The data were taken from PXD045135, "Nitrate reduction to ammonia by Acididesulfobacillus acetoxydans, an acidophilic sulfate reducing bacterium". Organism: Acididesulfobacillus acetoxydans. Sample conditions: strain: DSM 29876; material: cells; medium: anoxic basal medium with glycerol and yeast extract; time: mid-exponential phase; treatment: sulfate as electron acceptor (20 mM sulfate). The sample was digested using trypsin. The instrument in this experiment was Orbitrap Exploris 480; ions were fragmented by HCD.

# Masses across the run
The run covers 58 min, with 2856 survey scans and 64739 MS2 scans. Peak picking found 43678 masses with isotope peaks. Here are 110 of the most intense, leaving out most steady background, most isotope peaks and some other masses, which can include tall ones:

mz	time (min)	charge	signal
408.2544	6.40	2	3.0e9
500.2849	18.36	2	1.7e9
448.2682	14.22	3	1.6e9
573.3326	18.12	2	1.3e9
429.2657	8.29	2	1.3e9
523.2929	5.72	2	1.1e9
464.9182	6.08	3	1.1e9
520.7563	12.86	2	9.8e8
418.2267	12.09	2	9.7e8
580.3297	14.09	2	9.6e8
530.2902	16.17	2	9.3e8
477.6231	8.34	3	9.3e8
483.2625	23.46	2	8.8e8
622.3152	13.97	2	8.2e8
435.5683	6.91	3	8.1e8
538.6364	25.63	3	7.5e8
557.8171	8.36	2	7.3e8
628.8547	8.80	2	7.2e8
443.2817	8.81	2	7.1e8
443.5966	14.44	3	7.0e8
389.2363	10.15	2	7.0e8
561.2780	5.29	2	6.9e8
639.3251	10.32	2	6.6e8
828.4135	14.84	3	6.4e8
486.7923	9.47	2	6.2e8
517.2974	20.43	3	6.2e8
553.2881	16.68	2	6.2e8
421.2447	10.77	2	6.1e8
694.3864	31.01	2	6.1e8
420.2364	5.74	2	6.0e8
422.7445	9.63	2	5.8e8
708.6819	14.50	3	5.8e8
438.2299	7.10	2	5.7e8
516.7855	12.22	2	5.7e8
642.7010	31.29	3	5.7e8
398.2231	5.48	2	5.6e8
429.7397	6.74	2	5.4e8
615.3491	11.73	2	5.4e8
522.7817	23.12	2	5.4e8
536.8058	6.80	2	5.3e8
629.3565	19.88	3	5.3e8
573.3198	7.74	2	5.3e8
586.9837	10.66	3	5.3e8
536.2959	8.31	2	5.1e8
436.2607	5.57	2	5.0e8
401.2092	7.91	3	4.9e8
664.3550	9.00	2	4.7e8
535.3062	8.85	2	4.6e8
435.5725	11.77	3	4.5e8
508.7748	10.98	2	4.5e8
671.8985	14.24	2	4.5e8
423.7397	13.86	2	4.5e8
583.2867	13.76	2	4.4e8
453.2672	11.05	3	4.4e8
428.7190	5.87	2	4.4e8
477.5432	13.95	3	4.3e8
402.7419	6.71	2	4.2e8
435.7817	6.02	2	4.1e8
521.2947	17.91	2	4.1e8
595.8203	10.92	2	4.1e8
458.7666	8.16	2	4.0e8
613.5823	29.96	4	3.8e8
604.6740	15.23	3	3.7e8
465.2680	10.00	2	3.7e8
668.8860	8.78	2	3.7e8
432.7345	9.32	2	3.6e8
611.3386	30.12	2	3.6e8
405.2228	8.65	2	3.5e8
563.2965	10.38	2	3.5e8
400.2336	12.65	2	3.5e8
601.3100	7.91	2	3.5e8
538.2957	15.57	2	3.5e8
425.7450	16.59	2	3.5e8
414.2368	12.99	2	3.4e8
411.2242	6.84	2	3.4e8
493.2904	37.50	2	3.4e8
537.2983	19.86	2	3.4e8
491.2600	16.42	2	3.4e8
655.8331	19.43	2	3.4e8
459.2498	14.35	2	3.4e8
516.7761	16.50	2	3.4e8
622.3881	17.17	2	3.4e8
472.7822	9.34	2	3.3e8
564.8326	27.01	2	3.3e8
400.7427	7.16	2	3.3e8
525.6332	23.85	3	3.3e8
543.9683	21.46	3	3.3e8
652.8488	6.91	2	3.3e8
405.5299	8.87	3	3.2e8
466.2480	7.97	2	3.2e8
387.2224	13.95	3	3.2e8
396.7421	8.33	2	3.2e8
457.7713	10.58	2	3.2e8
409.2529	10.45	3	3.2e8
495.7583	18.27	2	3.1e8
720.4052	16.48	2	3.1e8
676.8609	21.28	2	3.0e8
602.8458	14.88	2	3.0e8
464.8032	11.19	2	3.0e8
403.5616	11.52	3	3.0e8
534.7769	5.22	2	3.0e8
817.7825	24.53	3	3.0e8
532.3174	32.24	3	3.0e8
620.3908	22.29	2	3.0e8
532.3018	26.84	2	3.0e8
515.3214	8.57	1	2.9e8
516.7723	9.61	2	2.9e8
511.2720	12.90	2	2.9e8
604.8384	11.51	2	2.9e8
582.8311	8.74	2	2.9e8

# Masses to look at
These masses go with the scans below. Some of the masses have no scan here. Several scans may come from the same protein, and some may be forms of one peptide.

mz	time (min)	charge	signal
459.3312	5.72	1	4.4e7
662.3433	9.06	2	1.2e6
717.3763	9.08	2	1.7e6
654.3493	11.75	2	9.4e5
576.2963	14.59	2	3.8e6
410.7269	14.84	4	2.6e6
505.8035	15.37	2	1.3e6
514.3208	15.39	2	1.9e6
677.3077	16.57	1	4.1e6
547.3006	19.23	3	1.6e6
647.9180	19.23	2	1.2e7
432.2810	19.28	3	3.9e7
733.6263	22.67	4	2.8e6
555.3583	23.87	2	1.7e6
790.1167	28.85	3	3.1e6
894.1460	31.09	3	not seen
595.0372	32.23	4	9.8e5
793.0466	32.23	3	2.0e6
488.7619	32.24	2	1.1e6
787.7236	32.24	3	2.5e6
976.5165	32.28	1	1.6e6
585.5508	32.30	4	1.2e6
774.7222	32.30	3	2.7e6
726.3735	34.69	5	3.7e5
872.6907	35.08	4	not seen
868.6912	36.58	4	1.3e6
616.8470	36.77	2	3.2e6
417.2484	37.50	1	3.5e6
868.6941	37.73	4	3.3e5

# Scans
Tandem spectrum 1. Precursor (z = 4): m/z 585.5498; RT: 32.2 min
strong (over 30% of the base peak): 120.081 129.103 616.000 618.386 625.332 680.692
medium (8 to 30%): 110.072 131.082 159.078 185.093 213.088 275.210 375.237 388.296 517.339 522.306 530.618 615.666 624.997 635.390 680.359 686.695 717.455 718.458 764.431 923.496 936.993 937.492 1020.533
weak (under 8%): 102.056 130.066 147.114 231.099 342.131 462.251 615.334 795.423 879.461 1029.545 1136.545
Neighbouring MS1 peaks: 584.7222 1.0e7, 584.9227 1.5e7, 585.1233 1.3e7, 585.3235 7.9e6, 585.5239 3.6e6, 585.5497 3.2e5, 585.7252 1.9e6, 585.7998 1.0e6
Suggested sequence: SAVANAEHNLELNPDELFVTR
Confidence: fairly high, 90%
Peak assignments: 375.237 is y3, 522.306 is y4, 635.390 is y5, 764.431 is y6, 879.461 is y7, 159.078 is b2, 1136.545 is b11, 131.082 is a2, 342.131 is int. PDE, 102.056 is imm(E), 110.072 is imm(H), 120.081 is imm(F)

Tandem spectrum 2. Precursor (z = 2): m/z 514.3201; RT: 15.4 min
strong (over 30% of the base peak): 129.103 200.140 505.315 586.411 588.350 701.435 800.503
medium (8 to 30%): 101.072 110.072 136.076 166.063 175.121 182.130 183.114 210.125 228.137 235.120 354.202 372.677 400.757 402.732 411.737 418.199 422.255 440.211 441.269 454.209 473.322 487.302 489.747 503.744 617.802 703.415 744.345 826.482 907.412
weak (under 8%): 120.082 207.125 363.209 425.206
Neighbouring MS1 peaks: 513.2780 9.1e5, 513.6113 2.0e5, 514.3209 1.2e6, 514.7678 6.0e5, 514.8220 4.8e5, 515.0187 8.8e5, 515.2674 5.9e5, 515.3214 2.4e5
Suggested sequence: QVVDLIRGK
Confidence: high, 99%
Peak assignments: 473.322 is y4, 586.411 is y5, 701.435 is y6, 800.503 is y7, 400.757 is y7^2, 228.137 is b2, 441.269 is b8^2, 129.103 is y1-H2O, 210.125 is b2-H2O, 425.206 is b4-NH3, 101.072 is a1, 200.140 is a2, 505.315 is precursor-H2O^2
Likely also present: TYREHGYVLDPHTAVAAR [z=4] - 175.121 is y1, 487.302 is y5, 588.350 is y6, 744.345 is b6, 907.412 is b7

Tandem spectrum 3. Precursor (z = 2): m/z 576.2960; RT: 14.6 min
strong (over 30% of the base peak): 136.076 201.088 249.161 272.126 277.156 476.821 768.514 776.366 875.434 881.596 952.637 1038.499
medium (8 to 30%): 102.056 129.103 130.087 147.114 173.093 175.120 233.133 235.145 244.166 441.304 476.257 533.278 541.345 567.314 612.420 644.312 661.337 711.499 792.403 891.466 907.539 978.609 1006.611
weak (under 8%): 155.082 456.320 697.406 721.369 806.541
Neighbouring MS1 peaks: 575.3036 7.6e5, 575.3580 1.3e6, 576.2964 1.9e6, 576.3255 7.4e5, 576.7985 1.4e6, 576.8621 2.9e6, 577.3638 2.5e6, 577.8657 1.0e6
Suggested sequence: IYVDQGPTMK
Confidence: high, 99%
Peak assignments: 147.114 is y1, 476.257 is y4, 533.278 is y5, 661.337 is y6, 776.366 is y7, 875.434 is y8, 1038.499 is y9, 277.156 is b2, 129.103 is y1-H2O, 130.087 is y1-NH3, 644.312 is y6-NH3, 249.161 is a2, 155.082 is int. GP, 136.076 is imm(Y)
Likely also present: AEALGVRPLVK [z=2] - 201.088 is b2, 272.126 is b3, 456.320 is y4, 612.420 is y5, 697.406 is b7, 768.514 is y7, 881.596 is y8, 907.539 is b9, 952.637 is y9, 1006.611 is b10

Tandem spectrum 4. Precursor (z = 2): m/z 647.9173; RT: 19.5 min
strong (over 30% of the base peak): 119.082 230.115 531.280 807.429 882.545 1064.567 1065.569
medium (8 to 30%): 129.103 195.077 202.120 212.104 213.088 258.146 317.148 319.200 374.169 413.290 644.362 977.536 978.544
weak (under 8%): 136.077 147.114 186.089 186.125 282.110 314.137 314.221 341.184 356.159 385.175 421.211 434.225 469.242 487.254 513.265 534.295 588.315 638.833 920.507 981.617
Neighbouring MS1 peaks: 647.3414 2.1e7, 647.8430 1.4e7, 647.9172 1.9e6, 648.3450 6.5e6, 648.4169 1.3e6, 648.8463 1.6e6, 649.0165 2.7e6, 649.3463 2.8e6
Suggested sequence: GKKVPEALAILR
Confidence: fairly high, 90%
Peak assignments: 882.545 is y8, 981.617 is y9, 186.125 is b2, 314.221 is b3, 413.290 is b4
Likely also present: TQSGIYLPDTAK [z=2] - 147.114 is y1, 230.115 is b2, 317.148 is b3, 319.200 is y3, 374.169 is b4, 434.225 is y4, 487.254 is b5, 531.280 is y5, 644.362 is y6, 807.429 is y7, 977.536 is y9, 1064.567 is y10

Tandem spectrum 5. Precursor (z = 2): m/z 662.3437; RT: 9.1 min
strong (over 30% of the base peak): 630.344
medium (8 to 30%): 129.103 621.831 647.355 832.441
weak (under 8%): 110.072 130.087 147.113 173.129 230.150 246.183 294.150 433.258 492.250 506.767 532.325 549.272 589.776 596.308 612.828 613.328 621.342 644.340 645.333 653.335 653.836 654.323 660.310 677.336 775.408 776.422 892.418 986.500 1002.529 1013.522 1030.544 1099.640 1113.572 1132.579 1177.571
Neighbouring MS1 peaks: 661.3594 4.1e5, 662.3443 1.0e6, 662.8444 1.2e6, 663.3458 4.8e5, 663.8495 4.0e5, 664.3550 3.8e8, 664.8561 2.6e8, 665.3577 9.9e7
Suggested sequence: RIYVDQGPTM[+15.9949]K
Confidence: high, 99%
Peak assignments: 147.113 is y1, 294.150 is y2, 492.250 is y4, 549.272 is y5, 677.336 is y6, 433.258 is b3, 532.325 is b4, 647.355 is b5, 775.408 is b6, 832.441 is b7, 1030.544 is b9, 1177.571 is b10, 129.103 is y1-H2O, 130.087 is y1-NH3, 230.150 is y2-CH4SO, 660.310 is y6-NH3, 1013.522 is b9-NH3, 506.767 is b9-H2O^2, 1113.572 is b10-CH4SO, 630.344 is precursor-CH4SO^2, 653.335 is precursor-H2O^2, 653.836 is precursor-NH3^2

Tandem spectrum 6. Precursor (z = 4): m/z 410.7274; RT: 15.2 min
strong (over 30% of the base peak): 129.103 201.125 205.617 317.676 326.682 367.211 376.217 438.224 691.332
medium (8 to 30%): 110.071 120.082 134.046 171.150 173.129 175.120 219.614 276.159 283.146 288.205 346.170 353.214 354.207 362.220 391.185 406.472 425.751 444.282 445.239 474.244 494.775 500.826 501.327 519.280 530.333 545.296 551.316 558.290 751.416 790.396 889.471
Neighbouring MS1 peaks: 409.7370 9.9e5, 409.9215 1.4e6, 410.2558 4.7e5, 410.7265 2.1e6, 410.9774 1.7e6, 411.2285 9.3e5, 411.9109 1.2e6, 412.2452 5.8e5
Suggested sequence: RGSHITVVVGDKKED
Confidence: high, 99%
Peak assignments: 134.046 is y1, 391.185 is y3, 519.280 is y4, 691.332 is y6, 346.170 is y6^2, 790.396 is y7, 889.471 is y8, 445.239 is y8^2, 494.775 is y9^2, 545.296 is y10^2, 438.224 is b4, 219.614 is b4^2, 551.316 is b5, 276.159 is b5^2, 326.682 is b6^2, 376.217 is b7^2, 425.751 is b8^2, 317.676 is b6-H2O^2, 367.211 is b7-H2O^2, 406.472 is precursor-NH3^4, 173.129 is int. TV-CO, 201.125 is int. TV, 110.071 is imm(H)

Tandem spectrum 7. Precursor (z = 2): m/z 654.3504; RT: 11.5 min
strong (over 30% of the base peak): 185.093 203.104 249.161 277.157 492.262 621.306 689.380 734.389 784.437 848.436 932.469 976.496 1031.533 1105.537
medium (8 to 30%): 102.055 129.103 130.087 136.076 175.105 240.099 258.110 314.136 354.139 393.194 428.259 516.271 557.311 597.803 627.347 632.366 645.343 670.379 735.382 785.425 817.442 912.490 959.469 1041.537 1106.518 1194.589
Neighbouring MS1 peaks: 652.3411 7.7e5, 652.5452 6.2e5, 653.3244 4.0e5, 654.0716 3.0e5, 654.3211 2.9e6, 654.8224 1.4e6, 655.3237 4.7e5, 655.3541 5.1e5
Against scan 3, this peptide measures about 156.11 Da heavier. Recurring here: scan 3's b2. Moved by the same mass: scan 3's y4 to 632.366 (y5 here), y5 to 689.380 (y6 here), y6 to 817.442 (y7 here), y7 to 932.469 (y8 here), y8 to 1031.533 (y9 here).
Suggested sequence: IYVDQGPTMKR
Confidence: high, 99%
Peak assignments: 632.366 is y5, 689.380 is y6, 817.442 is y7, 932.469 is y8, 1031.533 is y9, 516.271 is y9^2, 1194.589 is y10, 597.803 is y10^2, 277.157 is b2, 249.161 is a2, 645.343 is precursor-H2O^2, 136.076 is imm(Y)
Likely also present: TTEQNLEVM[+15.9949]AR [z=2] - 203.104 is b2, 393.194 is y3, 492.262 is y4, 621.306 is y5, 734.389 is y6, 848.436 is y7, 976.496 is y8, 1105.537 is y9

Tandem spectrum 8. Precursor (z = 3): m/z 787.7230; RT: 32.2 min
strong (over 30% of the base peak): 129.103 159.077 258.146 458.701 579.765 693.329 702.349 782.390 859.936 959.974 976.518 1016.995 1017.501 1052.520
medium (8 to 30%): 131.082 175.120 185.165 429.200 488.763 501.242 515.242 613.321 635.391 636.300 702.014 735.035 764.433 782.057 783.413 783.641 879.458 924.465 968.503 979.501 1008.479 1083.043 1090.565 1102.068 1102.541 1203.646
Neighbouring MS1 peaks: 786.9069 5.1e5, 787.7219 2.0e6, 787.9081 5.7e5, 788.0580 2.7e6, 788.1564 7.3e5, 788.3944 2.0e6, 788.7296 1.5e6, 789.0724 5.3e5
Suggested sequence: no confident match

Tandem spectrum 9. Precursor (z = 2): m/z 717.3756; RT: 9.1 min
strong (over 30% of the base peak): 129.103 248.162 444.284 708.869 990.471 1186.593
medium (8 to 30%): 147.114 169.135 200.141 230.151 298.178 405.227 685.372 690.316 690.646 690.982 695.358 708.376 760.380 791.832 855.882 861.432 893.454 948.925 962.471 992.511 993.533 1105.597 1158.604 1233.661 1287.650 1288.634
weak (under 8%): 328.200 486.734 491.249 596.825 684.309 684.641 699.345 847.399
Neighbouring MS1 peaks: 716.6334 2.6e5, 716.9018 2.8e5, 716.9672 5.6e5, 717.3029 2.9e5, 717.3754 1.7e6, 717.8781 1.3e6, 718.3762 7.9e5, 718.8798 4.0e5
Suggested sequence: RFTPNGSTEPVTK
Confidence: high, 99%
Peak assignments: 147.114 is y1, 248.162 is y2, 444.284 is y4, 405.227 is b3, 760.380 is b7, 861.432 is b8, 990.471 is b9, 1186.593 is b11, 1287.650 is b12, 129.103 is y1-H2O, 230.151 is y2-H2O, 486.734 is b9-H2O^2, 962.471 is a9, 1158.604 is a11, 708.376 is precursor-H2O^2, 708.869 is precursor-NH3^2, 298.178 is int. PVT

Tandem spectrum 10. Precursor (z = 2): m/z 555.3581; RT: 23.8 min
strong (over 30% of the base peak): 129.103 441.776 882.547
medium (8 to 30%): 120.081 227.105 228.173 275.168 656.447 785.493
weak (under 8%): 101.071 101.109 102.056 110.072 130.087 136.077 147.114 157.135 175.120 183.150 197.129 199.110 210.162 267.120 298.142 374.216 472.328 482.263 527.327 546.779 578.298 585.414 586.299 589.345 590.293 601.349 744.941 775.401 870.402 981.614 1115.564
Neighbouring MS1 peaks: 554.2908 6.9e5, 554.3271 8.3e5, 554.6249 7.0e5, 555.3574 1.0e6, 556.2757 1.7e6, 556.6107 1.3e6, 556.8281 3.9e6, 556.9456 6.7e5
Against scan 4, the neutral mass is about 185.12 Da lighter. The peaks in common include that scan's y8 and y9. Shifted by that mass: that scan's b4 to 228.173 (b2 here).
Suggested sequence: KVPEALAILR
Confidence: high, 99%
Peak assignments: 175.120 is y1, 472.328 is y4, 585.414 is y5, 656.447 is y6, 785.493 is y7, 882.547 is y8, 441.776 is y8^2, 981.614 is y9, 228.173 is b2, 210.162 is b2-H2O, 101.109 is a1, 197.129 is int. VP, 199.110 is int. PE-CO, 227.105 is int. PE, 298.142 is int. PEA, 482.263 is int. PEALA, 102.056 is imm(E)

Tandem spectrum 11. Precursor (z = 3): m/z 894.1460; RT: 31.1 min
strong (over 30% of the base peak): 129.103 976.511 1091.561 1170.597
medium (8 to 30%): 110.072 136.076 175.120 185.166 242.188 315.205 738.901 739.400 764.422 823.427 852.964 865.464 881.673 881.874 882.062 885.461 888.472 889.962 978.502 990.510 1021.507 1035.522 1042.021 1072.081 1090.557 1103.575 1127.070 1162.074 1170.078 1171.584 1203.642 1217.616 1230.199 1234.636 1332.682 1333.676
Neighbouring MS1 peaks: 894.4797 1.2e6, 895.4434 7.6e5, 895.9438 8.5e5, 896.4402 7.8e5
Suggested sequence: VLKSAVANAEHN[+0.9840]LELNPDELFVTR
Confidence: low, 45%
Not ruled out: VLKSAVAN[+0.9840]AEHNLELNPDELFVTR (very low, 35%)
Too few site-determining ions to place the modification firmly.
Peak assignments under the best match: 175.120 is y1, 764.422 is y6, 976.511 is y8, 1090.557 is y9, 1203.642 is y10, 1332.682 is y11, 1042.021 is y18^2, 1091.561 is y19^2, 1127.070 is y20^2, 1170.597 is y21^2, 1234.636 is y22^2, 823.427 is y22^3, 739.400 is b14^2, 852.964 is b16^2, 1162.074 is y21-NH3^2, 1103.575 is b11-NH3, 1217.616 is b12-H2O, 185.166 is a2, 888.472 is precursor-NH3^3, 242.188 is int. LK, 110.072 is imm(H), 1333.676 is y11 13C

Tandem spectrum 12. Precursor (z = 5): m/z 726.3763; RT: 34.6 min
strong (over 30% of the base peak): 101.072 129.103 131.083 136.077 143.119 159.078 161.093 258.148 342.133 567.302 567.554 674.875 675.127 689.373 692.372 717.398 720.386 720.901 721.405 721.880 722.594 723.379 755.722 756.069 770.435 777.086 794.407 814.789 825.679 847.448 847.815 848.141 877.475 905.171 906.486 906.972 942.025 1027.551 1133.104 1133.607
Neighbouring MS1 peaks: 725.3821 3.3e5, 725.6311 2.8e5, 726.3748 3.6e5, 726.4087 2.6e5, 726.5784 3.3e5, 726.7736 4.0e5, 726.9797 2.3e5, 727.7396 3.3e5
Suggested sequence: SAVANAEHNLELNPDELFVTRIYVDQGPTMKR
Confidence: low, 60%
Peak assignments: 689.373 is y6, 723.379 is y18^3, 1133.104 is y19^2, 755.722 is y19^3, 159.078 is b2, 258.148 is b3, 131.083 is a2, 342.133 is int. PDE, 101.072 is imm(Q), 136.077 is imm(Y), 1133.607 is y19^2 13C

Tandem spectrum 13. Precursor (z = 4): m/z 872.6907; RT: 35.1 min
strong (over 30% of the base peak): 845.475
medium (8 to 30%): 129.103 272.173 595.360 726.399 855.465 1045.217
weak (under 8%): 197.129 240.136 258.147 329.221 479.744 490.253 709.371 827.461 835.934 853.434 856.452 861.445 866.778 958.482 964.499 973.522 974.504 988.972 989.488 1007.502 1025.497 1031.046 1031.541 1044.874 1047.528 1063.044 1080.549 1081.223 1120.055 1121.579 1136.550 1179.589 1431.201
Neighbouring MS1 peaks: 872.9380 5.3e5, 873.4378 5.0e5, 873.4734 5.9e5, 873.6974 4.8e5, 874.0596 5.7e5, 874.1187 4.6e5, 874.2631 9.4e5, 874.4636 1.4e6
Suggested sequence: SAVANAEHNLELNPDELFVTRIYVDQGPTM[+15.9949]K
Confidence: low, 60%
Peak assignments: 835.934 is y14^2, 1063.044 is y18^2, 1120.055 is y19^2, 258.147 is b3, 1007.502 is b10, 1136.550 is b11, 129.103 is y1-H2O, 1031.046 is y18-CH4SO^2, 240.136 is b3-H2O, 989.488 is b10-H2O, 1031.541 is y18-CH4SO^2 13C

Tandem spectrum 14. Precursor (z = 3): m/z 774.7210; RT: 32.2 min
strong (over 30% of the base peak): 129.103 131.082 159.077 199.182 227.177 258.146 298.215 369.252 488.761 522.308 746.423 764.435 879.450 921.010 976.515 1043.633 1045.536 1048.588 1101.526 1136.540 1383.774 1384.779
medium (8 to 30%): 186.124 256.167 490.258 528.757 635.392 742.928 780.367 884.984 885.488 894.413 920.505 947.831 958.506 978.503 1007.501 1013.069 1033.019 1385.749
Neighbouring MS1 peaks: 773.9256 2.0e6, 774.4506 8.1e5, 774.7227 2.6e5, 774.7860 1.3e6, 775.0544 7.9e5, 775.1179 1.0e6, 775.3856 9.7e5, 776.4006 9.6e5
Compared with scan 1, this peptide measures about 17.03 Da lighter. Shared peaks include scan 1's b2, b11, y4, y5 and y6.
Suggested sequence: SAVANAEHNLELN[-17.0265]PDELFVTR
Confidence: medium, 75%
Peak assignments: 522.308 is y4, 635.392 is y5, 764.435 is y6, 976.515 is y8, 488.761 is y8^2, 1033.019 is y18^2, 159.077 is b2, 258.146 is b3, 780.367 is b8, 894.413 is b9, 1007.501 is b10, 1136.540 is b11, 746.423 is y6-H2O, 958.506 is y8-H2O, 528.757 is y9-NH3^2, 131.082 is a2

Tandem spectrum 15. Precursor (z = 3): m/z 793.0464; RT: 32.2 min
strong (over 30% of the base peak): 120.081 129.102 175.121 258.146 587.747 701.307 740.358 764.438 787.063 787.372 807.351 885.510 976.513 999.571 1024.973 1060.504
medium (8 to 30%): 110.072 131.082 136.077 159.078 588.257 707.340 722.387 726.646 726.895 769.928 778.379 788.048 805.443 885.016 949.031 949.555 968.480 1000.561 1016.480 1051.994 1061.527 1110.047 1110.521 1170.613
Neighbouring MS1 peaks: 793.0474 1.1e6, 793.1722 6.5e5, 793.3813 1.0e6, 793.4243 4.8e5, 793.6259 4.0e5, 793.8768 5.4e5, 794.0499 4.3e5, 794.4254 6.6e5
Suggested sequence: SAVANAEHNLELNPDELFVTR + a calcium ion in place of two protons (+37.947 Da) (site open)
Confidence: low, 40%
Peak assignments: 175.121 is y1, 764.438 is y6, 976.513 is y8, 1024.973 is y17^2, 1060.504 is y18^2, 1110.047 is y19^2, 740.358 is y19^3, 159.078 is b2, 258.146 is b3, 587.747 is b11^2, 701.307 is b13^2, 807.351 is b15^2, 1016.480 is y17-NH3^2, 1051.994 is y18-NH3^2, 131.082 is a2, 787.372 is precursor-NH3^3, 110.072 is imm(H), 120.081 is imm(F)

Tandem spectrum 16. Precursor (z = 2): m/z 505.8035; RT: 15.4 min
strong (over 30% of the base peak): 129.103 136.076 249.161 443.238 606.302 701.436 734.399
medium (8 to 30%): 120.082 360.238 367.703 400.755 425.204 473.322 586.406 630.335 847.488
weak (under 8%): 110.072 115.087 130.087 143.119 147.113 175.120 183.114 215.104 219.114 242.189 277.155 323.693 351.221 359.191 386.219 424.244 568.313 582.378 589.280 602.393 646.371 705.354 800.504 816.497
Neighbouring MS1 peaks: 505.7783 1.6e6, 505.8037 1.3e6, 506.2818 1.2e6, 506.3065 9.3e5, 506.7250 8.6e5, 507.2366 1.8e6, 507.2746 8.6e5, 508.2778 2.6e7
Compared with scan 2, this peptide measures about 17.03 Da lighter. The peaks in common include scan 2's y4, y5, y6, y7 and y7^2.
Suggested sequence: [-17.0265]-QVVDLIRGK
Confidence: high, 99%
Peak assignments: 147.113 is y1, 360.238 is y3, 473.322 is y4, 586.406 is y5, 701.436 is y6, 351.221 is y6^2, 800.504 is y7, 400.755 is y7^2, 425.204 is b4, 129.103 is y1-H2O, 130.087 is y1-NH3, 424.244 is b8-NH3^2, 183.114 is a2

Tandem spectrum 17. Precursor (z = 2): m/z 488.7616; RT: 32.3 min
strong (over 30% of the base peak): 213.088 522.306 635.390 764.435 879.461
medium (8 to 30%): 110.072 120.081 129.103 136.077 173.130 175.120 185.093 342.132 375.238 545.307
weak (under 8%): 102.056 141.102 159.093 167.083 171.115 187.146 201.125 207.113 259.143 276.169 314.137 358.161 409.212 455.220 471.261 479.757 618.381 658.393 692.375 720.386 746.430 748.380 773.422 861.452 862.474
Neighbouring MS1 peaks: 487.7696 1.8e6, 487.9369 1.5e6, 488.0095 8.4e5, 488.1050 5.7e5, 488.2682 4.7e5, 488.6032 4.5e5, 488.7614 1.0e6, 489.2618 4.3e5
Relative to scan 1, this peptide measures about 1362.66 Da lighter. The peaks in common include scan 1's y3, y4, y5, y6 and y7.
Suggested sequence: PDELFVTR
Confidence: high, 99%
Peak assignments: 175.120 is y1, 276.169 is y2, 375.238 is y3, 522.306 is y4, 635.390 is y5, 764.435 is y6, 879.461 is y7, 213.088 is b2, 342.132 is b3, 455.220 is b4, 259.143 is y2-NH3, 746.430 is y6-H2O, 861.452 is y7-H2O, 185.093 is a2, 314.137 is a3, 479.757 is precursor-H2O^2, 173.130 is int. VT-CO, 201.125 is int. VT, 358.161 is int. DEL, 102.056 is imm(E), 120.081 is imm(F)

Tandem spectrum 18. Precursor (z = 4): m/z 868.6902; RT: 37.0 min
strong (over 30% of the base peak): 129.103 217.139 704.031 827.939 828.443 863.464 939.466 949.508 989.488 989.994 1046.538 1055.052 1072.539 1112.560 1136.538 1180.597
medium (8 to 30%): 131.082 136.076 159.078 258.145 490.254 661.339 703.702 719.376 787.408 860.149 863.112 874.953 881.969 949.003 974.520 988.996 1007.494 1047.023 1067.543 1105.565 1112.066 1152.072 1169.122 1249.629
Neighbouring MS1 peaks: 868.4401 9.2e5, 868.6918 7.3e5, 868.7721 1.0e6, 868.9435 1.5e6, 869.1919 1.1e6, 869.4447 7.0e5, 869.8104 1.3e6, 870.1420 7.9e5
Suggested sequence: SAVANAEHNLELNPDELFVTRIYVDQGPTMK
Confidence: fairly high, 90%
Peak assignments: 661.339 is y6, 827.939 is y14^2, 949.003 is y16^2, 1055.052 is y18^2, 703.702 is y18^3, 1112.066 is y19^2, 159.078 is b2, 258.145 is b3, 1007.494 is b10, 1136.538 is b11, 1249.629 is b12, 129.103 is y1-H2O, 1046.538 is y18-NH3^2, 989.488 is b10-H2O, 1152.072 is b21-H2O^2, 131.082 is a2, 136.076 is imm(Y), 704.031 is y18^3 13C, 828.443 is y14^2 13C, 949.508 is y16^2 13C, 1112.560 is y19^2 13C

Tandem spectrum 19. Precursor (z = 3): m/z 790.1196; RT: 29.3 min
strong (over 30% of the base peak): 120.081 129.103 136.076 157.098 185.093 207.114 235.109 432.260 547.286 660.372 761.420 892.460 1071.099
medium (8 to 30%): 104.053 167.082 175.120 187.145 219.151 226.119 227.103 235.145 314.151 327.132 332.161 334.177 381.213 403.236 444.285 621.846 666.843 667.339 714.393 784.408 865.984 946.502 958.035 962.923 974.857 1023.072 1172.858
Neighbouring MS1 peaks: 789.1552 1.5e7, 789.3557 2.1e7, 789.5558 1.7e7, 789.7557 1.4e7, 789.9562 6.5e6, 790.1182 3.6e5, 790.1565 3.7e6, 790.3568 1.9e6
Suggested sequence: KVPEALAILRFTPNGSTEPVTK
Confidence: low, 60%
Peak assignments: 444.285 is y4, 761.420 is y7, 381.213 is y7^2, 865.984 is y16^2, 958.035 is y18^2, 1071.099 is y20^2, 714.393 is y20^3, 129.103 is y1-H2O, 120.081 is imm(F)

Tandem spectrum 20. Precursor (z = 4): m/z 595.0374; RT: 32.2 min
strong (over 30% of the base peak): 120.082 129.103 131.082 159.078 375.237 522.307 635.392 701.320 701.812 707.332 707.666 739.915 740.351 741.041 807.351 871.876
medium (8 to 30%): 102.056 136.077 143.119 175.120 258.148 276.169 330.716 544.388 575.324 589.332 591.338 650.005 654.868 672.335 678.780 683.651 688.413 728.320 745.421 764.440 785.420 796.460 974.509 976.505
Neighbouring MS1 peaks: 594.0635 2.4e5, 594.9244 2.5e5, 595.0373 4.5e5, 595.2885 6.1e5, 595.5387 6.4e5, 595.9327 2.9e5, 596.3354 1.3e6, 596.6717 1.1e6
Relative to scan 1, the neutral mass is about 37.95 Da heavier. The peaks in common include scan 1's b2, y3, y4, y5 and y6.
Suggested sequence: SAVANAEHNLELNPDELFVTR and a calcium ion in place of two protons (+37.947 Da), position not fixed by the fragments
Confidence: fairly high, 90%
Peak assignments: 175.120 is y1, 276.169 is y2, 375.237 is y3, 522.307 is y4, 635.392 is y5, 764.440 is y6, 976.505 is y8, 683.651 is y17^3, 707.332 is y18^3, 740.351 is y19^3, 159.078 is b2, 258.148 is b3, 807.351 is b15^2, 871.876 is b16^2, 131.082 is a2, 102.056 is imm(E), 120.082 is imm(F), 707.666 is y18^3 13C

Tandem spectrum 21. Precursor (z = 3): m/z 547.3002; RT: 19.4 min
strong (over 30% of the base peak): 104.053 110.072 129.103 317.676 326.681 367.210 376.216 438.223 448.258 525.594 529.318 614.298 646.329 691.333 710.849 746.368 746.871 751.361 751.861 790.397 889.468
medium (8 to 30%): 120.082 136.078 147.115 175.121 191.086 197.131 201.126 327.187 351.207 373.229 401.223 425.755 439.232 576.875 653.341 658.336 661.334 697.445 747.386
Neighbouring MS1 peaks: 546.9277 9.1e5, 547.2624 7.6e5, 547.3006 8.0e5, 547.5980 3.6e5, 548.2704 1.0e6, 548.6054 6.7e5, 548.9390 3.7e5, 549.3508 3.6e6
Same neutral mass as scan 6, at another charge, but 4 min later. Shared peaks include scan 6's b4, b6^2, b7^2, b8^2, y6, y7 and y8.
Suggested sequence: RGSHITVVVGDKKED
Confidence: fairly high, 90%
Peak assignments: 691.333 is y6, 790.397 is y7, 889.468 is y8, 438.223 is b4, 326.681 is b6^2, 376.216 is b7^2, 425.755 is b8^2, 317.676 is b6-H2O^2, 367.210 is b7-H2O^2, 439.232 is int. SHIT, 110.072 is imm(H)

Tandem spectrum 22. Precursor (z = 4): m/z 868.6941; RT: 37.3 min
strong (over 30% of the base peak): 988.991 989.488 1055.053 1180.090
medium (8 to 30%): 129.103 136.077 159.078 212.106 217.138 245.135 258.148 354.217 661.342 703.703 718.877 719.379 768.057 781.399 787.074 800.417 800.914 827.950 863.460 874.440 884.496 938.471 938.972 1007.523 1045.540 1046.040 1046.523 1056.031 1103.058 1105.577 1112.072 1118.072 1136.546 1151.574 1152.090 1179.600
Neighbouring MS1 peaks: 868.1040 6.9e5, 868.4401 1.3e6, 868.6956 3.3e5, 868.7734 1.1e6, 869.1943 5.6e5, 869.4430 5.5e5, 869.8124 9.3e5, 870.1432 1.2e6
The same precursor as scan 18 and at about the same time. Recurring here: that scan's b2, b3, b11, y6, y14^2, y18^2, y18^3 and y19^2.
Suggested sequence: SAVANAEHNLELNPDELFVTRIYVDQGPTMK
Confidence: fairly high, 90%
Peak assignments: 661.342 is y6, 827.950 is y14^2, 884.496 is y15^2, 1055.053 is y18^2, 703.703 is y18^3, 1112.072 is y19^2, 159.078 is b2, 258.148 is b3, 1136.546 is b11, 129.103 is y1-H2O, 1046.040 is y18-H2O^2, 1103.058 is y19-H2O^2, 989.488 is b10-H2O, 1152.090 is b21-H2O^2, 212.106 is int. NP, 136.077 is imm(Y)

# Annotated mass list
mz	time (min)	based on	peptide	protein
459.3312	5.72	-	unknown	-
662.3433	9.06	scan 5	RIYVDQGPTM[+15.9949]K	rplV
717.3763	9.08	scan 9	RFTPNGSTEPVTK	rplV
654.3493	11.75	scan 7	IYVDQGPTMKR	rplV
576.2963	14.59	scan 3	IYVDQGPTMK	rplV
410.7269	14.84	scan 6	RGSHITVVVGDKKED	rplV
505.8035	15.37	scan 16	[-17.0265]-QVVDLIRGK	rplV
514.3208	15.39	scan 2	QVVDLIRGK	rplV
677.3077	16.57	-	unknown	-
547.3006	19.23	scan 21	RGSHITVVVGDKKED	rplV
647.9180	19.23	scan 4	GKKVPEALAILR	rplV
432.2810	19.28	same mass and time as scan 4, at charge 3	GKKVPEALAILR	rplV
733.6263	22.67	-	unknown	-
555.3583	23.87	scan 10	KVPEALAILR	rplV
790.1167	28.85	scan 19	KVPEALAILRFTPNGSTEPVTK (uncertain)	rplV, if the peptide is right
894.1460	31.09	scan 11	VLKSAVANAEHN[+0.9840]LELNPDELFVTR (only a guess)	rplV, if the peptide is right
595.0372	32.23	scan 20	SAVANAEHNLELNPDELFVTR, carrying a calcium ion in place of two protons (+37.947 Da) at an undetermined site	rplV
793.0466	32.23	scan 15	SAVANAEHNLELNPDELFVTR and a calcium ion in place of two protons (+37.947 Da), position not fixed by the fragments (only a guess)	rplV, if the peptide is right
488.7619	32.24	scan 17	PDELFVTR	rplV
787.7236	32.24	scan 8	unknown	-
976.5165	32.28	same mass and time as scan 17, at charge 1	PDELFVTR	rplV
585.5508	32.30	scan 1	SAVANAEHNLELNPDELFVTR	rplV
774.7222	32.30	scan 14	SAVANAEHNLELN[-17.0265]PDELFVTR (uncertain)	rplV, if the peptide is right
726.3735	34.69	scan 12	SAVANAEHNLELNPDELFVTRIYVDQGPTMKR (uncertain)	rplV, if the peptide is right
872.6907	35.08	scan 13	SAVANAEHNLELNPDELFVTRIYVDQGPTM[+15.9949]K (uncertain)	rplV, if the peptide is right
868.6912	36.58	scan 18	SAVANAEHNLELNPDELFVTRIYVDQGPTMK	rplV
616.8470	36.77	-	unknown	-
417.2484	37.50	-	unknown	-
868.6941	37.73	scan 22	SAVANAEHNLELNPDELFVTRIYVDQGPTMK	rplV

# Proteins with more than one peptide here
- Scans 1, 2, 3, 4, 5, 6, 7, 9, 10, 16, 17, 18, 20, 21 and 22: 11 peptides of Large ribosomal subunit protein uL22 (rplV, A0A8S0XAN2). These scans cover residues 19-49, 53-84 and 99-113 of its 113 residues. Scans 11, 12, 13, 14, 15 and 19 may belong here too.